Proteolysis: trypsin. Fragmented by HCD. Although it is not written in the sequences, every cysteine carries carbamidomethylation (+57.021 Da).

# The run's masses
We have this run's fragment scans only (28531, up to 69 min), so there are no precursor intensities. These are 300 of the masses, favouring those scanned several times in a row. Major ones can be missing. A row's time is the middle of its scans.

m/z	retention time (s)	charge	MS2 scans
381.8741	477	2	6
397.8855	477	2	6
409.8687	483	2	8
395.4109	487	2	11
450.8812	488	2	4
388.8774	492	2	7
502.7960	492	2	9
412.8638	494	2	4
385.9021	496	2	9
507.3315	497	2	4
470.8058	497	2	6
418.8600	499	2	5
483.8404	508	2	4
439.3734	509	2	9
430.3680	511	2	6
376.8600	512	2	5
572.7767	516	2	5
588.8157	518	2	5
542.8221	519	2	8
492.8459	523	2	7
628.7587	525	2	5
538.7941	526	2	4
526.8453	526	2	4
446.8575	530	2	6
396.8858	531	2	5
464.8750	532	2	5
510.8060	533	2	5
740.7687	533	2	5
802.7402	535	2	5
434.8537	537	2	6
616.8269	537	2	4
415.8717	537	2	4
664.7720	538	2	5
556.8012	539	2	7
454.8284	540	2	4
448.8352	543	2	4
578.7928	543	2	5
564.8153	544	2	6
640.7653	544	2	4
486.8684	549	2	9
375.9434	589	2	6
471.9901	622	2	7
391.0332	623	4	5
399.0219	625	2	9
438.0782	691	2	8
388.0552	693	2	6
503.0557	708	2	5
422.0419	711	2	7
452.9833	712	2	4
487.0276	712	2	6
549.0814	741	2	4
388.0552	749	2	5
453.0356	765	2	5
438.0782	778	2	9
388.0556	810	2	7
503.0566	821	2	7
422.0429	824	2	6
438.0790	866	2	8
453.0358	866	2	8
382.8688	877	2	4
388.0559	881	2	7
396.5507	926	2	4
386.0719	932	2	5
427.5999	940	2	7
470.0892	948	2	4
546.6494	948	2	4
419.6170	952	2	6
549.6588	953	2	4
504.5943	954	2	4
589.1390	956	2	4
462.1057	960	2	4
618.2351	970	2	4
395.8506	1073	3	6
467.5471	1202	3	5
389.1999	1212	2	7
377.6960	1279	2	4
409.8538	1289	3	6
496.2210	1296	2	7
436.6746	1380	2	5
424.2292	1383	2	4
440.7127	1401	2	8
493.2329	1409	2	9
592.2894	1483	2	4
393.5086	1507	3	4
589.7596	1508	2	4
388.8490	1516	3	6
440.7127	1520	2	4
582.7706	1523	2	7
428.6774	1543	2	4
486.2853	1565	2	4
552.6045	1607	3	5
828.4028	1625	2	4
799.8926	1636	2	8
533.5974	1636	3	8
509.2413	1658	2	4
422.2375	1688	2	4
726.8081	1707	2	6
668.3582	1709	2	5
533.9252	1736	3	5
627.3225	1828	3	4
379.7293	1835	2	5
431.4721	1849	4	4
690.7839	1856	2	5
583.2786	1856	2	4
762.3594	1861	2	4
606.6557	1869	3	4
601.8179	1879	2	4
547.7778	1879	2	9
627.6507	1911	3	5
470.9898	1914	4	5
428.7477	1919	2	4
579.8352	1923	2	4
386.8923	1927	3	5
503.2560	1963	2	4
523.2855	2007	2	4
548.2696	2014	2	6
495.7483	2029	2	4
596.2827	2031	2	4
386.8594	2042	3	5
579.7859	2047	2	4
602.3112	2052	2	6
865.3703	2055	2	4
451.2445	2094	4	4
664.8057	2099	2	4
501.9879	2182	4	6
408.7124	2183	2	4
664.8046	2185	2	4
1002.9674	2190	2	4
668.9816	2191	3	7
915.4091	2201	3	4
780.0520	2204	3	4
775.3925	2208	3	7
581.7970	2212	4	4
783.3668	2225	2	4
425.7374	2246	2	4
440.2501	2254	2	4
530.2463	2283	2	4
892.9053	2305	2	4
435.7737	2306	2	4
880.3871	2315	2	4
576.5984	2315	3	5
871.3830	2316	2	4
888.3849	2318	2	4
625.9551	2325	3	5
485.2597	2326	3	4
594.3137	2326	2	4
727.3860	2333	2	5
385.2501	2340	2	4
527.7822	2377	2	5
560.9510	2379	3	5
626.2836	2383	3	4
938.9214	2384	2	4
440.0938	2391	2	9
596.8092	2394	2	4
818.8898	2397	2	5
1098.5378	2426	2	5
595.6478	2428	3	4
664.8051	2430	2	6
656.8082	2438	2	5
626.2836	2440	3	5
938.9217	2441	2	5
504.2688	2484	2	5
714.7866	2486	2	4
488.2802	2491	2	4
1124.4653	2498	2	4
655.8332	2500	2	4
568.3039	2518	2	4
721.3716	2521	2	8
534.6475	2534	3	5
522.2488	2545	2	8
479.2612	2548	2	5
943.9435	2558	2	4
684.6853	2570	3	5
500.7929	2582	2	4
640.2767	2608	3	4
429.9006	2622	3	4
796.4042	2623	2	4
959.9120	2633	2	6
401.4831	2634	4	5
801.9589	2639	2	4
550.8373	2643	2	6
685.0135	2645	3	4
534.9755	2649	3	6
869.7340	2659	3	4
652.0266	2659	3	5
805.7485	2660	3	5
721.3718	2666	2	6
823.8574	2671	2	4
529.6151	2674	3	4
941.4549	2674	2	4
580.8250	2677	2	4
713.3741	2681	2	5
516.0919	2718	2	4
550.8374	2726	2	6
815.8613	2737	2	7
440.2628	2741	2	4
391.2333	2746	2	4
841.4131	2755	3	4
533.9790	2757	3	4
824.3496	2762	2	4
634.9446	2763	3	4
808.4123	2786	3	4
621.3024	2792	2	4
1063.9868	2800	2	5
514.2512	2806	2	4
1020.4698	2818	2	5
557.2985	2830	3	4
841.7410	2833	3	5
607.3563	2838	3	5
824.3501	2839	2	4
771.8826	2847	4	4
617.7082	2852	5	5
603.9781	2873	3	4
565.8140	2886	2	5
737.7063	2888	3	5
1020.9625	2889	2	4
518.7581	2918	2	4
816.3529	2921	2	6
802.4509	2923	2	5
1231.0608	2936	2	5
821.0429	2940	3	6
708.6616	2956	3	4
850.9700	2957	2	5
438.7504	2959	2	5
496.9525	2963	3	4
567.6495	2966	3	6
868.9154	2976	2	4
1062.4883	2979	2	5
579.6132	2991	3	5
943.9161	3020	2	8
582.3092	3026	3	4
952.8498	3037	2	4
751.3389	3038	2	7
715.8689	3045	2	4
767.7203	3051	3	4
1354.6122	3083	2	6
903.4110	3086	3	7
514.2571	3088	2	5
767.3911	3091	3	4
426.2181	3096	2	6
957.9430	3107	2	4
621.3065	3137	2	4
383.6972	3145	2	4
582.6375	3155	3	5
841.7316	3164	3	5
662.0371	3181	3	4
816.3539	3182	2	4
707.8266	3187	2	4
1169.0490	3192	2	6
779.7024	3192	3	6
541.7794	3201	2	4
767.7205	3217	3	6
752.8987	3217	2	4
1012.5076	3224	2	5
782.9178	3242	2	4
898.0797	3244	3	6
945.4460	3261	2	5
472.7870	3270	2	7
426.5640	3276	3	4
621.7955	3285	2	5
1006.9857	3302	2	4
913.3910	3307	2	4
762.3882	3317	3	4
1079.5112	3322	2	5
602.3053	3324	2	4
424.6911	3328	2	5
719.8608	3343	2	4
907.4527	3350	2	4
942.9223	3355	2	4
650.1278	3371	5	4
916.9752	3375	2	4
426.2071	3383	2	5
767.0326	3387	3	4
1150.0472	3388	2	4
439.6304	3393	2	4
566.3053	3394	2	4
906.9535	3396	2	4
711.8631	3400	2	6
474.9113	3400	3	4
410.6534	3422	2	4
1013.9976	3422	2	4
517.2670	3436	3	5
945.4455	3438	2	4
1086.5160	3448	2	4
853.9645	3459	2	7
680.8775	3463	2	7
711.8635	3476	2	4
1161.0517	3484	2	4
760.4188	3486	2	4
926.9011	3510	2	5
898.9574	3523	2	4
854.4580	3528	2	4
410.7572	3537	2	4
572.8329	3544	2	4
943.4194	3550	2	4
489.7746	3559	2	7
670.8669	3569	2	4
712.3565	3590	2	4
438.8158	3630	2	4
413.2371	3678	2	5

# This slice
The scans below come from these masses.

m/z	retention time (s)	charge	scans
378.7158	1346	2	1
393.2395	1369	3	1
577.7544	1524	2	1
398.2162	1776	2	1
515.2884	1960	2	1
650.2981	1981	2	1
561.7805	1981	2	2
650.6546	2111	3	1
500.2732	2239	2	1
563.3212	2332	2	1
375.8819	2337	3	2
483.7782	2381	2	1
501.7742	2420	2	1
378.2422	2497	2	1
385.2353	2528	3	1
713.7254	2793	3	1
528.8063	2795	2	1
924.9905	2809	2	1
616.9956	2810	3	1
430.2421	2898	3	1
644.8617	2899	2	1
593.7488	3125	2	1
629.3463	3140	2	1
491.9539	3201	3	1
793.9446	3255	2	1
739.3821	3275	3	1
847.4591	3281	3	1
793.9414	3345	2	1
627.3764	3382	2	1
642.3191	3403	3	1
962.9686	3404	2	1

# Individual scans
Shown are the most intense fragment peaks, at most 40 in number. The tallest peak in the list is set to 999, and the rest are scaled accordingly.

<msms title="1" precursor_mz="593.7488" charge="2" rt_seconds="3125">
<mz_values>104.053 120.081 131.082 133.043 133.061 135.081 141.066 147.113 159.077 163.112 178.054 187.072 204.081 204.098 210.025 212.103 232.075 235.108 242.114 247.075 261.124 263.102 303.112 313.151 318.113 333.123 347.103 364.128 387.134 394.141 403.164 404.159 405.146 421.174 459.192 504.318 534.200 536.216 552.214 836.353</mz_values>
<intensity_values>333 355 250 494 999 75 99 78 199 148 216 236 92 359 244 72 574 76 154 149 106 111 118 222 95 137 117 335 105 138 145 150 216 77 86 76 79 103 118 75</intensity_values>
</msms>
Interpreted peaks: 133.061 is y1 +N | 204.098 is y2 +A | 364.128 is y3 +C | 536.216 is y5 +TA | 159.077 is b2 +SA | 405.146 is b4 +MD | 552.214 is b5 +F | 187.072 is y2-NH3 | 347.103 is y3-NH3 | 141.066 is b2-H2O | 387.134 is b4-H2O | 534.200 is b5-H2O | 131.082 is a2 | 204.081 is int(AC-CO) | 232.075 is int(AC) | 235.108 is int(DF-CO) | 247.075 is int(MD) | 263.102 is int(DF) | 303.112 is int(ACA) | 318.113 is int(AMD) | 333.123 is int(TAC) | 394.141 is int(MDF) | 404.159 is int(TACA) | 104.053 is imm M | 120.081 is imm F | 133.043 is imm C(cam)
Best candidate: SAMDFVTACAN (prob. 0.99)

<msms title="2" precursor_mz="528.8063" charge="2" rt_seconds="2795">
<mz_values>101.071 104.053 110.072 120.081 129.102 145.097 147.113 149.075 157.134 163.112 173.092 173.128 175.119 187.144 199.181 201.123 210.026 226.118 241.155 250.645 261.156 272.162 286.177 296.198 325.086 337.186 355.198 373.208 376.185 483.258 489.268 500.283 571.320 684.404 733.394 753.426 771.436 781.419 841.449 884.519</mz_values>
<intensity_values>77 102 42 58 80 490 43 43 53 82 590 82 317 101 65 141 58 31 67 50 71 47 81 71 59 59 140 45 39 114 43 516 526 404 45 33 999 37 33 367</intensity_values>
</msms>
Interpreted peaks: 175.119 is y1 +R | 500.283 is y4 +PLD | 571.320 is y5 +A | 684.404 is y6 +L | 771.436 is y7 +S | 884.519 is y8 +L | 173.092 is b2 +TA | 286.177 is b3 +L | 373.208 is b4 +S | 483.258 is y4-NH3 | 753.426 is y7-H2O | 355.198 is b4-H2O | 145.097 is a2 | 173.128 is int(LS-CO) | 201.123 is int(LS) | 272.162 is int(ALS)
Best candidate: TALSLAPLDR (prob. 0.99)

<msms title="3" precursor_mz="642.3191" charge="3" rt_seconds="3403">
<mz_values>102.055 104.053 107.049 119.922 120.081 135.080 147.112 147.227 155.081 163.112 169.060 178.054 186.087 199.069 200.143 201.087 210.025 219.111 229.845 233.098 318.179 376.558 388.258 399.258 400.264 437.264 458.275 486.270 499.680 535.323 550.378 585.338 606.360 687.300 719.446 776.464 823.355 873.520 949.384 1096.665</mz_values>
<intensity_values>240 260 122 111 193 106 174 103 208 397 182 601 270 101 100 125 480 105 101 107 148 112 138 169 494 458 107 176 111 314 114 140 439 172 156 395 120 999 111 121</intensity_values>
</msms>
Interpreted peaks: 147.112 is y1 +K | 388.258 is y4 +VAA | 535.323 is y5 +F | 606.360 is y6 +A | 719.446 is y7 +L | 776.464 is y8 +G | 873.520 is y9 +P | 437.264 is y9^2 | 186.087 is b2 +GQ | 169.060 is b2-NH3 | 687.300 is b7-H2O | 155.081 is int(PG) | 201.087 is int(AE) | 219.111 is int(FA) | 318.179 is int(AFV) | 486.270 is int(PGLAF) | 585.338 is int(PGLAFV) | 102.055 is imm E | 104.053 is imm M | 120.081 is imm F
Best candidate: GQTFAEAMSEPGLAFVAAK (prob. 0.90)

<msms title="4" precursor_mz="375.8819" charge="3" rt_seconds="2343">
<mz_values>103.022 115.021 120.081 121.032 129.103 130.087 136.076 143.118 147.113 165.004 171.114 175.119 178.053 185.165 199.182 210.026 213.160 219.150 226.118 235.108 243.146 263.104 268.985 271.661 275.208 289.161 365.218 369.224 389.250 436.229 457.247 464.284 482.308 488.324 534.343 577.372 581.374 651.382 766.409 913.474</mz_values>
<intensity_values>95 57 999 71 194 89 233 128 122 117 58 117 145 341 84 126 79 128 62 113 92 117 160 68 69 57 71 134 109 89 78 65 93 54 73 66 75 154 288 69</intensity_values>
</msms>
Interpreted peaks: 147.113 is y1 +K | 275.208 is y2 +K | 389.250 is y3 +N | 488.324 is y4 +V | 651.382 is y5 +Y | 766.409 is y6 +D | 913.474 is y7 +F | 457.247 is y7^2 | 213.160 is b2 +LV | 129.103 is y1-H2O | 130.087 is y1-NH3 | 185.165 is a2 | 235.108 is int(FD-CO) | 243.146 is int(NK) | 263.104 is int(FD) | 120.081 is imm F | 136.076 is imm Y
Best candidate: LVFDYVNKK (prob. 0.99)

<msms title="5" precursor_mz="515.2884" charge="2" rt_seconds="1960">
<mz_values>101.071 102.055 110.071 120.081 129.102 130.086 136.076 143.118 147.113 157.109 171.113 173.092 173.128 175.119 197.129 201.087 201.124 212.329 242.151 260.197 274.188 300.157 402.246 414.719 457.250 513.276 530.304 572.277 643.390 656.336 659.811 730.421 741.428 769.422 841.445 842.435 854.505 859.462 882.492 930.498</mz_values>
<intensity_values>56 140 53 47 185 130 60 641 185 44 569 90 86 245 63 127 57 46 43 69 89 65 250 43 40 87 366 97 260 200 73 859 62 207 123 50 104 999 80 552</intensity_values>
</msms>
Interpreted peaks: 175.119 is y1 +R | 274.188 is y2 +V | 402.246 is y3 +Q | 530.304 is y4 +Q | 643.390 is y5 +L | 730.421 is y6 +S | 859.462 is y7 +E | 930.498 is y8 +A | 171.113 is b2 +VA | 300.157 is b3 +E | 157.109 is y1-H2O | 513.276 is y4-NH3 | 841.445 is y7-H2O | 842.435 is y7-NH3 | 143.118 is a2 | 173.092 is int(AE-CO) | 173.128 is int(SL-CO) | 201.087 is int(AE) | 201.124 is int(SL) | 242.151 is int(LQ) | 101.071 is imm Q | 102.055 is imm E
Best candidate: VAESLQQVR (prob. 0.99)

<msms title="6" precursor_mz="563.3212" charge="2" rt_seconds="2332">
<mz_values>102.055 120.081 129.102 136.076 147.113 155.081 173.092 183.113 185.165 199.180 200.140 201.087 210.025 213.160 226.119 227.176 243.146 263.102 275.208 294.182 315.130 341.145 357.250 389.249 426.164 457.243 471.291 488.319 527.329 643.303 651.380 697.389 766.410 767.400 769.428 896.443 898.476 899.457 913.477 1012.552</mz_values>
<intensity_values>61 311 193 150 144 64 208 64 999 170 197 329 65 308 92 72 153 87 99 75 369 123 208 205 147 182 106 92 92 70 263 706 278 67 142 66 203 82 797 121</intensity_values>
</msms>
The same neutral mass as scan 4, in a different charge state and at about the same time. Shared peaks include scan 4's y1, y2, y3, y4, y5, y6, y7 and y7^2.
Interpreted peaks: 147.113 is y1 +K | 275.208 is y2 +K | 389.249 is y3 +N | 488.319 is y4 +V | 651.380 is y5 +Y | 766.410 is y6 +D | 913.477 is y7 +F | 457.243 is y7^2 | 1012.552 is y8 +V | 213.160 is b2 +LV | 129.102 is y1-H2O | 471.291 is y4-NH3 | 185.165 is a2 | 243.146 is int(NK) | 263.102 is int(FD) | 426.164 is int(FDY) | 120.081 is imm F | 136.076 is imm Y
Best candidate: LVFDYVNKK (prob. 0.99)

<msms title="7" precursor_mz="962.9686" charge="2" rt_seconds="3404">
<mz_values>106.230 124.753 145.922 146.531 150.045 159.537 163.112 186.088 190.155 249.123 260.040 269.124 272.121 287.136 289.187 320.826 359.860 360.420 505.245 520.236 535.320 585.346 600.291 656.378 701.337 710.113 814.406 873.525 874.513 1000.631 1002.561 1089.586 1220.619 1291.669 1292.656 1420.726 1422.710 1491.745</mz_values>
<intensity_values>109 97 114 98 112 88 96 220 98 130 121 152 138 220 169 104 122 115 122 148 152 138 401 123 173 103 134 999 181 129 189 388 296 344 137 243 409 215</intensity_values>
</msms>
The same neutral mass as scan 3, at another charge and at about the same time. Shared peaks include scan 3's b2, y5 and y9.
Interpreted peaks: 289.187 is y3 +AAK | 535.320 is y5 +FV | 873.525 is y9 | 1002.561 is y10 +E | 1089.586 is y11 +S | 1220.619 is y12 +M | 1291.669 is y13 +A | 1420.726 is y14 +E | 1491.745 is y15 +A | 186.088 is b2 +GQ | 287.136 is b3 +T | 505.245 is b5 +FA | 269.124 is b3-H2O | 249.123 is int(TF)
Best candidate: GQTFAEAMSEPGLAFVAAK (prob. 0.90)

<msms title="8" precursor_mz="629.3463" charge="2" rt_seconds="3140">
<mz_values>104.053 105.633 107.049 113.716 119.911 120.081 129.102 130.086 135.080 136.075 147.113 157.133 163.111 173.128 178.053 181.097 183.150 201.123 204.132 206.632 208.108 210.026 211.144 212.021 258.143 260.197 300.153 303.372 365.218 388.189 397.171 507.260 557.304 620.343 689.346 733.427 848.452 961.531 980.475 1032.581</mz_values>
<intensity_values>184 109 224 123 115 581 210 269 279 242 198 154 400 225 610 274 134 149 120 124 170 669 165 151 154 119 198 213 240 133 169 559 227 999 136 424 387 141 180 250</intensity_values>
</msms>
Interpreted peaks: 147.113 is y1 +K | 260.197 is y2 +I | 507.260 is y4 +SC | 620.343 is y5 +I | 733.427 is y6 +L | 848.452 is y7 +D | 961.531 is y8 +L | 1032.581 is y9 +A | 129.102 is y1-H2O | 130.086 is y1-NH3 | 208.108 is b2-H2O | 300.153 is int(ALD)
Best candidate: QPALDLISCIK (prob. 0.99)

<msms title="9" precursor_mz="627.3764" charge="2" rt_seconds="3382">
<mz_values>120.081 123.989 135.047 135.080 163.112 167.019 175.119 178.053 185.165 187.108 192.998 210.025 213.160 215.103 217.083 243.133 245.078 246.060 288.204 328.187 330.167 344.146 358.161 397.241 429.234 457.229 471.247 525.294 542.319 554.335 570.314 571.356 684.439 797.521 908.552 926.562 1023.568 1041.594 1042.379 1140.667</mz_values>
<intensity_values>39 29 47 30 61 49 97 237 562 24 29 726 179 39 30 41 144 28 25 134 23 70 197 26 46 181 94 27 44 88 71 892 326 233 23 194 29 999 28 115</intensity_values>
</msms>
Interpreted peaks: 175.119 is y1 +R | 288.204 is y2 +L | 571.356 is y5 +PSV | 684.439 is y6 +I | 797.521 is y7 +L | 926.562 is y8 +E | 1041.594 is y9 +D | 1140.667 is y10 +V | 213.160 is b2 +IV | 328.187 is b3 +D | 457.229 is b4 +E | 570.314 is b5 +L | 554.335 is y5-NH3 | 908.552 is y8-H2O | 185.165 is a2 | 429.234 is a4 | 542.319 is a5 | 187.108 is int(SV) | 215.103 is int(VD) | 217.083 is int(DE-CO) | 243.133 is int(EL) | 245.078 is int(DE) | 344.146 is int(VDE) | 358.161 is int(DEL) | 471.247 is int(DELI)
Best candidate: IVDELIPSVLR (prob. 0.99)

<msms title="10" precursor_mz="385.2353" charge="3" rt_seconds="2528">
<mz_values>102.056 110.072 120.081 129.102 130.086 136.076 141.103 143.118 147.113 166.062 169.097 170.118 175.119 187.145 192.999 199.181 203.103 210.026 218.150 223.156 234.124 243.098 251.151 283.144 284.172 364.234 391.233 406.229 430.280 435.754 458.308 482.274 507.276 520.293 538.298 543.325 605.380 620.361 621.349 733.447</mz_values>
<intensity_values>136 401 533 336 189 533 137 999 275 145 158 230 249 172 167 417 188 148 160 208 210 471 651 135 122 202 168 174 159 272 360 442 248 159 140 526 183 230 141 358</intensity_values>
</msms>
Interpreted peaks: 147.113 is y1 +K | 218.150 is y2 +A | 406.229 is y4 +ST | 507.276 is y5 +T | 620.361 is y6 +I | 733.447 is y7 +L | 435.754 is y8^2 +H | 129.102 is y1-H2O | 130.086 is y1-NH3 | 143.118 is a2 | 364.234 is int(ILH) | 110.072 is imm H
Best candidate: GILHLITSTAK (prob. 0.99)

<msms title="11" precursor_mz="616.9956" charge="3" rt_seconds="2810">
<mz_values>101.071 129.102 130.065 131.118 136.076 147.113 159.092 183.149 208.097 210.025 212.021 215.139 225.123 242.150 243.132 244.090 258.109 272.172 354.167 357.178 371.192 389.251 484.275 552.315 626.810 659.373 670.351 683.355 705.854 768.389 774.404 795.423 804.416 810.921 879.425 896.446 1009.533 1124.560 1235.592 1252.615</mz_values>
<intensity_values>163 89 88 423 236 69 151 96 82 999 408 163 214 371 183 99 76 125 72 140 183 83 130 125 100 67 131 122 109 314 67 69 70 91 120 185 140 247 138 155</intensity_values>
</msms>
Interpreted peaks: 147.113 is y1 +K | 389.251 is y3 +NK | 552.315 is y4 +Y | 768.389 is y6 +SE | 896.446 is y7 +Q | 1009.533 is y8 +L | 1124.560 is y9 +D | 1252.615 is y10 +Q | 626.810 is y10^2 | 683.355 is y11^2 +I | 804.416 is y13^2 +EL | 242.150 is b2 +LQ | 371.192 is b3 +E | 484.275 is b4 +L | 129.102 is y1-H2O | 879.425 is y7-NH3 | 1235.592 is y10-NH3 | 225.123 is b2-NH3 | 354.167 is b3-NH3 | 215.139 is int(EL-CO) | 243.132 is int(EL) | 258.109 is int(QE) | 357.178 is int(IQD) | 101.071 is imm Q | 136.076 is imm Y
Best candidate: LQELIQDLQSEYNKK (prob. 0.99)

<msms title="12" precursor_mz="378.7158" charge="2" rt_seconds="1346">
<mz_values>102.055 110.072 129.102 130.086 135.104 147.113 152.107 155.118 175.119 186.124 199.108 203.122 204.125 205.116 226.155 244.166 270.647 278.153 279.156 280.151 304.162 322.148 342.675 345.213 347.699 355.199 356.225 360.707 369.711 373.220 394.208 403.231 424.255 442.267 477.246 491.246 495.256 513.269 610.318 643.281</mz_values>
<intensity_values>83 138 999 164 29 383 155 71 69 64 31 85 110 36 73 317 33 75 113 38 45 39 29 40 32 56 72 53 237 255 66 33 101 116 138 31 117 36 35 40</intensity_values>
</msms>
Interpreted peaks: 147.113 is y1 +K | 244.166 is y2 +P | 345.213 is y3 +T | 442.267 is y4 +P | 513.269 is b5 | 610.318 is b6 +P | 129.102 is y1-H2O | 130.086 is y1-NH3 | 226.155 is y2-H2O | 424.255 is y4-H2O | 394.208 is b4-H2O | 495.256 is b5-H2O | 102.055 is a1 | 369.711 is precursor-H2O^2
Best candidate: EGKPTPK (prob. 0.99)

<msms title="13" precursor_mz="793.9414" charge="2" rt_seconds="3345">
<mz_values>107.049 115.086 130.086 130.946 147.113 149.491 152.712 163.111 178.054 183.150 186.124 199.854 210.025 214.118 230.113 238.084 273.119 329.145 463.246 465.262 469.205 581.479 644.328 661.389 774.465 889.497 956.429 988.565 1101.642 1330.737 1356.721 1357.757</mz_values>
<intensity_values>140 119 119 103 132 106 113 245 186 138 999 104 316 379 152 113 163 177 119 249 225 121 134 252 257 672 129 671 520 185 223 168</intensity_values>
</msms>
Interpreted peaks: 147.113 is y1 +K | 661.389 is y6 | 774.465 is y7 +I | 889.497 is y8 +D | 988.565 is y9 +V | 1101.642 is y10 +L | 130.086 is y1-NH3 | 469.205 is b4-NH3
Best candidate: N[+0.9840]VDRLVDISSQLVK (prob. 0.75) / NVDRLVDISSQLVK picked at isotope +1 (prob. 0.10)
The extra dalton could be deamidation or an isotope peak.

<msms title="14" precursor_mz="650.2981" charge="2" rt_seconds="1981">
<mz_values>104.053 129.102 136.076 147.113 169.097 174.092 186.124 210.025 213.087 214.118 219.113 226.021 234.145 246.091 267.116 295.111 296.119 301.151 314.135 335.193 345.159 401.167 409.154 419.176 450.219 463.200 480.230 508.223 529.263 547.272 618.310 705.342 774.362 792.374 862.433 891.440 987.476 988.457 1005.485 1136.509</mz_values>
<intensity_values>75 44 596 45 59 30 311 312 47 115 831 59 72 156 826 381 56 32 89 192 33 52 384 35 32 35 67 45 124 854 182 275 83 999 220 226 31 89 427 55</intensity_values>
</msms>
Interpreted peaks: 147.113 is y1 +K | 234.145 is y2 +S | 335.193 is y3 +T | 450.219 is y4 +D | 547.272 is y5 +P | 618.310 is y6 +A | 705.342 is y7 +S | 792.374 is y8 +S | 891.440 is y9 +V | 1005.485 is y10 +N | 295.111 is b2 +YM | 409.154 is b3 +N | 508.223 is b4 +V | 129.102 is y1-H2O | 529.263 is y5-H2O | 774.362 is y8-H2O | 987.476 is y10-H2O | 988.457 is y10-NH3 | 267.116 is a2 | 480.230 is a4 | 169.097 is int(AP) | 186.124 is int(NV-CO) | 213.087 is int(PD) | 214.118 is int(NV) | 246.091 is int(MN) | 301.151 is int(NVS) | 314.135 is int(PDT) | 345.159 is int(MNV) | 401.167 is int(PDTS) | 104.053 is imm M | 136.076 is imm Y
Best candidate: YMNVSSAPDTSK (prob. 0.99)

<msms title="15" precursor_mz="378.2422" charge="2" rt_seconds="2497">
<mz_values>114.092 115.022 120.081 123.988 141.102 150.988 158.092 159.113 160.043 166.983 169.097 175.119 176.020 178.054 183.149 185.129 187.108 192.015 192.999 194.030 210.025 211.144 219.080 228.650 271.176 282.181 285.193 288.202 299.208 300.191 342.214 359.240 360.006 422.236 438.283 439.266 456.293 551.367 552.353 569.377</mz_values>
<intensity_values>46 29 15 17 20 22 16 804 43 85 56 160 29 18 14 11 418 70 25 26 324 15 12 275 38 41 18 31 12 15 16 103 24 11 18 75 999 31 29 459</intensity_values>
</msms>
Interpreted peaks: 175.119 is y1 +R | 288.202 is y2 +L | 359.240 is y3 +A | 456.293 is y4 +P | 228.650 is y4^2 | 569.377 is y5 +L | 285.193 is y5^2 | 187.108 is b2 +SV | 300.191 is b3 +L | 158.092 is y1-NH3 | 271.176 is y2-NH3 | 342.214 is y3-NH3 | 438.283 is y4-H2O | 439.266 is y4-NH3 | 552.353 is y5-NH3 | 169.097 is b2-H2O | 282.181 is b3-H2O | 159.113 is a2 | 183.149 is int(LP-CO) | 185.129 is int(AL) | 211.144 is int(LP)
Best candidate: SVLPALR (prob. 0.98)

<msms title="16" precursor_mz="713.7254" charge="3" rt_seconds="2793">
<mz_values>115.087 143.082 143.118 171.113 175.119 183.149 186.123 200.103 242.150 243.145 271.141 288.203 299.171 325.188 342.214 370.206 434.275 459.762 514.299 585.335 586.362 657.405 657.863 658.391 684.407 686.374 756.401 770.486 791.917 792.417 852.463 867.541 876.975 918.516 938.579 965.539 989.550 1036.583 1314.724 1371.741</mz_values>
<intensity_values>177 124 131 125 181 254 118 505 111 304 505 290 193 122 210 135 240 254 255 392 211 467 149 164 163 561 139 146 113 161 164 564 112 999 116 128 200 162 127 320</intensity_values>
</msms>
Interpreted peaks: 175.119 is y1 +R | 288.203 is y2 +L | 514.299 is y4 +PE | 585.335 is y5 +A | 684.407 is y6 +V | 918.516 is y8 +PH | 459.762 is y8^2 | 989.550 is y9 +A | 1314.724 is y12 +PDL | 657.863 is y12^2 | 1371.741 is y13 +G | 686.374 is y13^2 | 143.082 is b2 +AA | 200.103 is b3 +G | 271.141 is b4 +A | 370.206 is b5 +V | 756.401 is y14-NH3^2 | 791.917 is y15-NH3^2 | 876.975 is y17-NH3^2 | 115.087 is a2 | 243.145 is a4 | 342.214 is a5 | 143.118 is int(AV-CO) | 171.113 is int(AV) | 242.150 is int(GLA) | 299.171 is int(AGAV) | 792.417 is y15-NH3^2 13C
Best candidate: AAGAVGLAR[+0.9840]GPDLAPHVAPELR (prob. 0.90)

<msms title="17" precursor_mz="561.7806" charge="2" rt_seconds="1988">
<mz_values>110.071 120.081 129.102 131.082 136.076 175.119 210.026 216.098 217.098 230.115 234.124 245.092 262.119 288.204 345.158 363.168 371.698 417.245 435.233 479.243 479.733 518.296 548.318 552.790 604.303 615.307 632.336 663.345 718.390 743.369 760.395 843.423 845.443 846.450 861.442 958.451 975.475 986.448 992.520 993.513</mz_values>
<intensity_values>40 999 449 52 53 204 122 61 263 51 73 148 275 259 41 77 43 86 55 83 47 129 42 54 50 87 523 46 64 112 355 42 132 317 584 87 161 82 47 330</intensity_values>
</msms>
Interpreted peaks: 175.119 is y1 +R | 288.204 is y2 +L | 417.245 is y3 +E | 518.296 is y4 +T | 632.336 is y5 +N | 760.395 is y6 +Q | 861.442 is y7 +T | 262.119 is b2 +FN | 363.168 is b3 +T | 615.307 is y5-NH3 | 743.369 is y6-NH3 | 371.698 is y6-H2O^2 | 958.451 is y8-NH3 | 479.243 is y8-H2O^2 | 479.733 is y8-NH3^2 | 245.092 is b2-NH3 | 345.158 is b3-H2O | 234.124 is a2 | 216.098 is int(NT) | 230.115 is int(TQ) | 120.081 is imm F
Best candidate: FNTQNTELR (prob. 0.99)

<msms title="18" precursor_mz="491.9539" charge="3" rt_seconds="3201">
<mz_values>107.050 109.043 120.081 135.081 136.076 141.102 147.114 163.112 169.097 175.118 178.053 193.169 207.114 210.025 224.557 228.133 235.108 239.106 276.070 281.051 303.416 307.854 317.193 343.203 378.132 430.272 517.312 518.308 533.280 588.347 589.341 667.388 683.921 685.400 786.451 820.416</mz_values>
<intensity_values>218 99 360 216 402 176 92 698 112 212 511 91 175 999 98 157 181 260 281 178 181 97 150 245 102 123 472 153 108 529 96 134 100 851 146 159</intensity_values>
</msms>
Interpreted peaks: 175.118 is y1 +R | 317.193 is y3 +AA | 430.272 is y4 +L | 517.312 is y5 +S | 588.347 is y6 +A | 685.400 is y7 +P | 343.203 is y7^2 | 786.451 is y8 +T | 235.108 is b2 +YA | 667.388 is y7-H2O | 207.114 is a2 | 136.076 is imm Y
Best candidate: YAVQLLTPASLAAR (prob. 0.99)

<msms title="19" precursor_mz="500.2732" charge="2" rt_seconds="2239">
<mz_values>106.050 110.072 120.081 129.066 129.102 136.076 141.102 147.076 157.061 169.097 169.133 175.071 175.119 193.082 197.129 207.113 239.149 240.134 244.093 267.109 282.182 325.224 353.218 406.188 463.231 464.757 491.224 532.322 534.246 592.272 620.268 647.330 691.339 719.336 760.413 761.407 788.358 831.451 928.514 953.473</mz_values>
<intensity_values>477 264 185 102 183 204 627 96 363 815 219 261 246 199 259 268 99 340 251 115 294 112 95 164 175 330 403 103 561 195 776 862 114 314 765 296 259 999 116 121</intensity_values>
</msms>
Interpreted peaks: 175.119 is y1 +R | 406.188 is y3 +CA | 534.246 is y4 +Q | 647.330 is y5 +L | 760.413 is y6 +L | 831.451 is y7 +A | 464.757 is y8^2 +P | 169.097 is b2 +AP | 240.134 is b3 +A | 353.218 is b4 +L | 141.102 is a2 | 325.224 is a4 | 282.182 is int(PAL)
Best candidate: APALLQCAR (prob. 0.99)

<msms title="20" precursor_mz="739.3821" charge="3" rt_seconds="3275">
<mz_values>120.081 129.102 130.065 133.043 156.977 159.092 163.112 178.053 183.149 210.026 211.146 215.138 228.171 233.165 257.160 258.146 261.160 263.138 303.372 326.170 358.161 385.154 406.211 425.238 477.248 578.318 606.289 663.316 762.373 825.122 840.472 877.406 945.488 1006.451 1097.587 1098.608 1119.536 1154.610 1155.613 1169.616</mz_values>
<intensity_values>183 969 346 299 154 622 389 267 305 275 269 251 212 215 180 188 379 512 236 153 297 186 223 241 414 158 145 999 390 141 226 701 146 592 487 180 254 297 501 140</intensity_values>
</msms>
Interpreted peaks: 406.211 is y3 +MQK | 477.248 is y4 +A | 606.289 is y5 +E | 663.316 is y6 +G | 762.373 is y7 +V | 877.406 is y8 +D | 1006.451 is y9 +E | 1119.536 is y10 +L | 228.171 is b2 +VK | 840.472 is b8 | 1097.587 is b10 +WA | 129.102 is y1-H2O | 257.160 is y2-H2O | 258.146 is y2-NH3 | 211.146 is b2-NH3 | 358.161 is int(LED) | 425.238 is int(PLVD) | 159.092 is imm W
Best candidate: VKPLVDSTWALEDVGEAMQK (prob. 0.50) / VKPIVDSTWALEDVGEAMQK (prob. 0.50)
These differ only by I and L, which have the same mass.

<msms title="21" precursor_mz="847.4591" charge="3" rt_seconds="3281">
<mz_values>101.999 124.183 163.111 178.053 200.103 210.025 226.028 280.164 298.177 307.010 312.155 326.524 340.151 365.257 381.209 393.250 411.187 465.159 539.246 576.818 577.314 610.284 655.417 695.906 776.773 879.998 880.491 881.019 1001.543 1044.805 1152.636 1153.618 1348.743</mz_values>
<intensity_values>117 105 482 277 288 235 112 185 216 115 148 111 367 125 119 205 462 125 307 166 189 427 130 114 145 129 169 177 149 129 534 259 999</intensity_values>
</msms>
Interpreted peaks: 655.417 is y6 | 1152.636 is y11 | 576.818 is y11^2 | 1348.743 is y13 +PV | 879.998 is y17^2 | 340.151 is b3 +[-17.0265]-QEV | 411.187 is b4 +A | 539.246 is b5 +Q | 610.284 is b6 +A | 312.155 is a3 | 200.103 is int(AQ) | 280.164 is int(PLS-H2O) | 298.177 is int(PLS) | 577.314 is y11^2 13C
Best candidate: [-17.0265]-QEVAQAATPLSIPVPEGVDKPVSPK (prob. 0.90)

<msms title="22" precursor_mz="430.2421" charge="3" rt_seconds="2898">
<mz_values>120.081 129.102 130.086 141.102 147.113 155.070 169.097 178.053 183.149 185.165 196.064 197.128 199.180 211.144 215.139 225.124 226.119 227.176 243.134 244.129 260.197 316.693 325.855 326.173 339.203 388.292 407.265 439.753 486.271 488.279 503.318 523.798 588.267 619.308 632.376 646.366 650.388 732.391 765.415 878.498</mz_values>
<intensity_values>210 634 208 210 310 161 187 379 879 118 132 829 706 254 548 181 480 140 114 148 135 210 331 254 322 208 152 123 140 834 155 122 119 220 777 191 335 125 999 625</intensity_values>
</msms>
Interpreted peaks: 147.113 is y1 +K | 260.197 is y2 +L | 388.292 is y3 +K | 503.318 is y4 +D | 650.388 is y5 +F | 765.415 is y6 +D | 878.498 is y7 +L | 439.753 is y7^2 | 488.279 is y8^2 +P | 325.855 is y8^3 | 523.798 is y9^2 +A | 243.134 is b2 +EL | 129.102 is y1-H2O | 130.086 is y1-NH3 | 632.376 is y5-H2O | 316.693 is y5-H2O^2 | 225.124 is b2-H2O | 215.139 is a2 | 141.102 is int(AP-CO) | 169.097 is int(AP) | 183.149 is int(PL-CO) | 211.144 is int(PL) | 244.129 is int(DK) | 326.173 is int(PLD) | 588.267 is int(PLDFD) | 120.081 is imm F
Best candidate: ELAPLDFDKLK (prob. 0.99)

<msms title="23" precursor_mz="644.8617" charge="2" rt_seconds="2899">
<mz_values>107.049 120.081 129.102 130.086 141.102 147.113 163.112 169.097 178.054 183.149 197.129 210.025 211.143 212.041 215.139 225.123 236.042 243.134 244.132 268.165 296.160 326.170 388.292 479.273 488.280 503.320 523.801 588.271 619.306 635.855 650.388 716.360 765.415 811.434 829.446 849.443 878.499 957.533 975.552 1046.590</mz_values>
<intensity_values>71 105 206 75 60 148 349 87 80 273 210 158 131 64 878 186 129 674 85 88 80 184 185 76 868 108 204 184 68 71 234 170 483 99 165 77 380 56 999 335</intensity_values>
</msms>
Same neutral mass as scan 22, at another charge and at about the same time. Shared peaks include scan 22's y1, y3, y4, y5, y6, y7, y8^2 and y9^2.
Interpreted peaks: 147.113 is y1 +K | 388.292 is y3 +KL | 503.320 is y4 +D | 650.388 is y5 +F | 765.415 is y6 +D | 878.499 is y7 +L | 975.552 is y8 +P | 488.280 is y8^2 | 1046.590 is y9 +A | 523.801 is y9^2 | 243.134 is b2 +EL | 129.102 is y1-H2O | 130.086 is y1-NH3 | 957.533 is y8-H2O | 479.273 is y8-H2O^2 | 225.123 is b2-H2O | 296.160 is b3-H2O | 215.139 is a2 | 635.855 is precursor-H2O^2 | 141.102 is int(AP-CO) | 169.097 is int(AP) | 183.149 is int(PL-CO) | 211.143 is int(PL) | 244.132 is int(DK) | 326.170 is int(PLD) | 588.271 is int(PLDFD) | 716.360 is int(PLDFDK) | 120.081 is imm F
Best candidate: ELAPLDFDKLK (prob. 0.99)

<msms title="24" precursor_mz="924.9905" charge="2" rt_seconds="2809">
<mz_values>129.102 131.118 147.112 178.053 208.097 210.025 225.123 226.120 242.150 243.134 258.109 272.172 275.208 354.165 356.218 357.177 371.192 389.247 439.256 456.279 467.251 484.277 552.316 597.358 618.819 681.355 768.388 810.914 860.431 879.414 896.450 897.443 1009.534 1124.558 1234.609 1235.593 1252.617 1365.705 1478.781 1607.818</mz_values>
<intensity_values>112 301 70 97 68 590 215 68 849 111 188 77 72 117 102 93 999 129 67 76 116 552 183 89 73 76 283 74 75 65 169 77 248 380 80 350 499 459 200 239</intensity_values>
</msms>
The same neutral mass as scan 11, at another charge and at about the same time. Shared peaks include scan 11's y1, y3, y4, y6, y7, y8, y9 and y10.
Interpreted peaks: 147.112 is y1 +K | 275.208 is y2 +K | 389.247 is y3 +N | 552.316 is y4 +Y | 681.355 is y5 +E | 768.388 is y6 +S | 896.450 is y7 +Q | 1009.534 is y8 +L | 1124.558 is y9 +D | 1252.617 is y10 +Q | 1365.705 is y11 +I | 1478.781 is y12 +L | 1607.818 is y13 +E | 242.150 is b2 +LQ | 371.192 is b3 +E | 484.277 is b4 +L | 597.358 is b5 +I | 129.102 is y1-H2O | 879.414 is y7-NH3 | 1234.609 is y10-H2O | 1235.593 is y10-NH3 | 225.123 is b2-NH3 | 354.165 is b3-NH3 | 467.251 is b4-NH3 | 456.279 is a4 | 243.134 is int(EL) | 258.109 is int(QE) | 356.218 is int(ELI) | 357.177 is int(IQD)
Best candidate: LQELIQDLQSEYNKK (prob. 0.99)

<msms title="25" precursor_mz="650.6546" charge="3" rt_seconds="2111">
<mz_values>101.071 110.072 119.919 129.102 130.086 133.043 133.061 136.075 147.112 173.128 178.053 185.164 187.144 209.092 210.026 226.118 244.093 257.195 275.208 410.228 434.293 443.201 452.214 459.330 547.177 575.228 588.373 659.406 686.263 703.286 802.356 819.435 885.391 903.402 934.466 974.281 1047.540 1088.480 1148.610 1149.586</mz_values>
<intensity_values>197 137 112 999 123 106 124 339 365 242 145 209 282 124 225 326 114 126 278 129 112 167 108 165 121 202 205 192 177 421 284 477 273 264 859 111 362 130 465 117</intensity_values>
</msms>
Interpreted peaks: 147.112 is y1 +K | 275.208 is y2 +K | 459.330 is y4 +AI | 588.373 is y5 +E | 659.406 is y6 +A | 819.435 is y7 +C | 410.228 is y7^2 | 934.466 is y8 +D | 1047.540 is y9 +I | 1148.610 is y10 +T | 575.228 is b5 | 703.286 is b6 +Q | 802.356 is b7 +V | 903.402 is b8 +T | 452.214 is b8^2 | 129.102 is y1-H2O | 130.086 is y1-NH3 | 257.195 is y2-H2O | 226.118 is b2-H2O | 686.263 is b6-NH3 | 885.391 is b8-H2O | 443.201 is b8-H2O^2 | 244.093 is int(DQ) | 101.071 is imm Q | 133.043 is imm C(cam)
Best candidate: DKTDDQVTIDCAEAIKK (prob. 0.99)

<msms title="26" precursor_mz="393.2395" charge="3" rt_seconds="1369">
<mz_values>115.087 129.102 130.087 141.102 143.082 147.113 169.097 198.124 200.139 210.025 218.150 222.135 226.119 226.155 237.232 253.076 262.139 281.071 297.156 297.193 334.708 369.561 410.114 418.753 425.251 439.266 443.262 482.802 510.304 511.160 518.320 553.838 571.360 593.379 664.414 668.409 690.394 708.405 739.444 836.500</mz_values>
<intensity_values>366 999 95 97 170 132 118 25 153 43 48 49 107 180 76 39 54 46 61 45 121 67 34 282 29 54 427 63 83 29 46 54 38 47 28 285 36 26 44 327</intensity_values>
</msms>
Interpreted peaks: 147.113 is y1 +K | 218.150 is y2 +A | 443.262 is y4 +PQ | 222.135 is y4^2 | 571.360 is y5 +K | 668.409 is y6 +P | 334.708 is y6^2 | 739.444 is y7 +A | 836.500 is y8 +P | 418.753 is y8^2 | 482.802 is y9^2 +K | 518.320 is y10^2 +A | 553.838 is y11^2 +A | 369.561 is y11^3 | 143.082 is b2 +AA | 439.266 is b5 +AKP | 510.304 is b6 +A | 129.102 is y1-H2O | 130.087 is y1-NH3 | 200.139 is y2-H2O | 425.251 is y4-H2O | 115.087 is a2 | 141.102 is int(PA-CO) | 169.097 is int(PA) | 198.124 is int(PQ-CO) | 226.119 is int(PQ) | 226.155 is int(KP) | 297.156 is int(PQA) | 297.193 is int(AKP)
Best candidate: AAAKPAPKPQAK (prob. 0.99)

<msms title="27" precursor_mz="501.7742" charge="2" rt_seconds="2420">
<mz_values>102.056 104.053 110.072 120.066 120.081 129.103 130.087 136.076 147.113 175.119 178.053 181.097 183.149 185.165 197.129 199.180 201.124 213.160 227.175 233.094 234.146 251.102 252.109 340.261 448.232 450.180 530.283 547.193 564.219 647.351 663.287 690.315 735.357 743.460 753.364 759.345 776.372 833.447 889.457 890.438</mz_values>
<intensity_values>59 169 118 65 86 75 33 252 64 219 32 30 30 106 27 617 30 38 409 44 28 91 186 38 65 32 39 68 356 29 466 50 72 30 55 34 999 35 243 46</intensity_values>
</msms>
Interpreted peaks: 175.119 is y1 +R | 450.180 is y3 +CD | 564.219 is y4 +N | 663.287 is y5 +V | 776.372 is y6 +L | 889.457 is y7 +L | 227.175 is b2 +IL | 340.261 is b3 +L | 547.193 is y4-NH3 | 759.345 is y6-NH3 | 199.180 is a2 | 185.165 is int(LV-CO) | 213.160 is int(LV)
Best candidate: ILLVNCDR (prob. 0.99)

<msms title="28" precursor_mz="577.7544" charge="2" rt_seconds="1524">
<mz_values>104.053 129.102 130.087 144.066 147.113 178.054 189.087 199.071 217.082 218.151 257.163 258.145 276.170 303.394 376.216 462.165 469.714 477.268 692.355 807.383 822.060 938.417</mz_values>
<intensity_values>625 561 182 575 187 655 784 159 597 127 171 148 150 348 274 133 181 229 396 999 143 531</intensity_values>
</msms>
Interpreted peaks: 147.113 is y1 +K | 376.216 is y3 +TQ | 477.268 is y4 +T | 692.355 is y6 +NT | 807.383 is y7 +D | 938.417 is y8 +M | 469.714 is y8^2 | 217.082 is b2 +DT | 129.102 is y1-H2O | 130.087 is y1-NH3 | 258.145 is y2-NH3 | 199.071 is b2-H2O | 189.087 is a2 | 462.165 is int(TMDN) | 104.053 is imm M
Best candidate: DTMDNTTTQK (prob. 0.99)

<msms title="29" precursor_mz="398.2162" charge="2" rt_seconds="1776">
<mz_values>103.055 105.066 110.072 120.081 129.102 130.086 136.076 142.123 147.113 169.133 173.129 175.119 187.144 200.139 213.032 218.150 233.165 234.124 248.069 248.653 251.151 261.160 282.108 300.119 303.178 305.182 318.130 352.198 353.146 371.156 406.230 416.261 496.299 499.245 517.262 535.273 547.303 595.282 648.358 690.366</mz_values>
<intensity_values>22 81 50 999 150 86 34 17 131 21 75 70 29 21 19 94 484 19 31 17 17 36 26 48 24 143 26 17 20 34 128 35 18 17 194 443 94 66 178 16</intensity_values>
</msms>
Interpreted peaks: 147.113 is y1 +K | 218.150 is y2 +A | 305.182 is y3 +S | 406.230 is y4 +T | 535.273 is y5 +E | 648.358 is y6 +L | 261.160 is b2 +FL | 129.102 is y1-H2O | 130.086 is y1-NH3 | 200.139 is y2-H2O | 517.262 is y5-H2O | 233.165 is a2 | 300.119 is int(ETS-H2O) | 318.130 is int(ETS) | 120.081 is imm F
Best candidate: FLETSAK (prob. 0.85) / FIETSAK (prob. 0.10)
These differ only by I and L, which have the same mass.

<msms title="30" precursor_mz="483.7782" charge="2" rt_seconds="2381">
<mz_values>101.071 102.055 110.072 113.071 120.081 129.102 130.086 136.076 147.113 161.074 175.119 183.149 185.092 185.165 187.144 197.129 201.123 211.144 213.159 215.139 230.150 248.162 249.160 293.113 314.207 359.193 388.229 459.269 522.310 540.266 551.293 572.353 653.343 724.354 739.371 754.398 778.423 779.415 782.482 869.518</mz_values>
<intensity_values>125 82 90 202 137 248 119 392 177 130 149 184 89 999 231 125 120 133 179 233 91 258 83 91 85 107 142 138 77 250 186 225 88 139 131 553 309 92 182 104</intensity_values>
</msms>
Interpreted peaks: 147.113 is y1 +K | 248.162 is y2 +T | 540.266 is y4 +YE | 653.343 is y5 +L | 754.398 is y6 +T | 213.159 is b2 +LV | 314.207 is b3 +T | 129.102 is y1-H2O | 130.086 is y1-NH3 | 230.150 is y2-H2O | 359.193 is y3-H2O | 185.165 is a2 | 187.144 is int(TL-CO) | 197.129 is int(TL-H2O) | 201.123 is int(VT) | 215.139 is int(TL) | 293.113 is int(YE) | 102.055 is imm E | 136.076 is imm Y
Best candidate: LVTLYETK (prob. 0.99)

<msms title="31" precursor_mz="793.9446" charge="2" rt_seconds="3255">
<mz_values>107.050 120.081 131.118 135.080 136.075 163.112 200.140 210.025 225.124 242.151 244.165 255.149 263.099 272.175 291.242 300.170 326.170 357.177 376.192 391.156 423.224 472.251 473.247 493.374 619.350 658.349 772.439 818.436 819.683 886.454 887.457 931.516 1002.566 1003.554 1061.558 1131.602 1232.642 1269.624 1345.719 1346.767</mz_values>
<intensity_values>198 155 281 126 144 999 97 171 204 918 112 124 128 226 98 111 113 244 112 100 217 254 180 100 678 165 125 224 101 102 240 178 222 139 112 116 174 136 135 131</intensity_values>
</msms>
Interpreted peaks: 423.224 is y3 +FEK | 619.350 is y5 +PV | 818.436 is y7 +AQ | 931.516 is y8 +L | 1002.566 is y9 +A | 1131.602 is y10 +E | 1232.642 is y11 +T | 1345.719 is y12 +L | 242.151 is b2 +LQ | 225.124 is b2-NH3 | 472.251 is int(QPVF) | 120.081 is imm F
Best candidate: LQLTEALAQPVFEK (prob. 0.99)

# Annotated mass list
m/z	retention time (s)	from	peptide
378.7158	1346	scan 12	EGKPTPK
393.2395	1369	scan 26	AAAKPAPKPQAK
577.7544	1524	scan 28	DTMDNTTTQK
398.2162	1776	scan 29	FLETSAK
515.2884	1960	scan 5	VAESLQQVR
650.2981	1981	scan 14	YMNVSSAPDTSK
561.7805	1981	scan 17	FNTQNTELR
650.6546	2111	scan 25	DKTDDQVTIDCAEAIKK
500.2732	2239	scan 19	APALLQCAR
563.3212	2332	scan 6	LVFDYVNKK
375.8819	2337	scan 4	LVFDYVNKK
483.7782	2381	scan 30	LVTLYETK
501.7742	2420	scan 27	ILLVNCDR
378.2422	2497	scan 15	SVLPALR
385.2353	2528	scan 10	GILHLITSTAK
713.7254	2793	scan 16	AAGAVGLAR[+0.9840]GPDLAPHVAPELR
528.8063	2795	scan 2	TALSLAPLDR
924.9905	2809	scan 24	LQELIQDLQSEYNKK
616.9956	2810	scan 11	LQELIQDLQSEYNKK
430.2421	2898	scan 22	ELAPLDFDKLK
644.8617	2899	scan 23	ELAPLDFDKLK
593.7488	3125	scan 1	SAMDFVTACAN
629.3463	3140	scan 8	QPALDLISCIK
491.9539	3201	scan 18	YAVQLLTPASLAAR
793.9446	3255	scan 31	LQLTEALAQPVFEK
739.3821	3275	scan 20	VKPLVDSTWALEDVGEAMQK (I or L uncertain)
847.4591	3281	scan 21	[-17.0265]-QEVAQAATPLSIPVPEGVDKPVSPK
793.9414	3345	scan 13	N[+0.9840]VDRLVDISSQLVK (uncertain)
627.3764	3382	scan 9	IVDELIPSVLR
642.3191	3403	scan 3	GQTFAEAMSEPGLAFVAAK
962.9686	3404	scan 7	GQTFAEAMSEPGLAFVAAK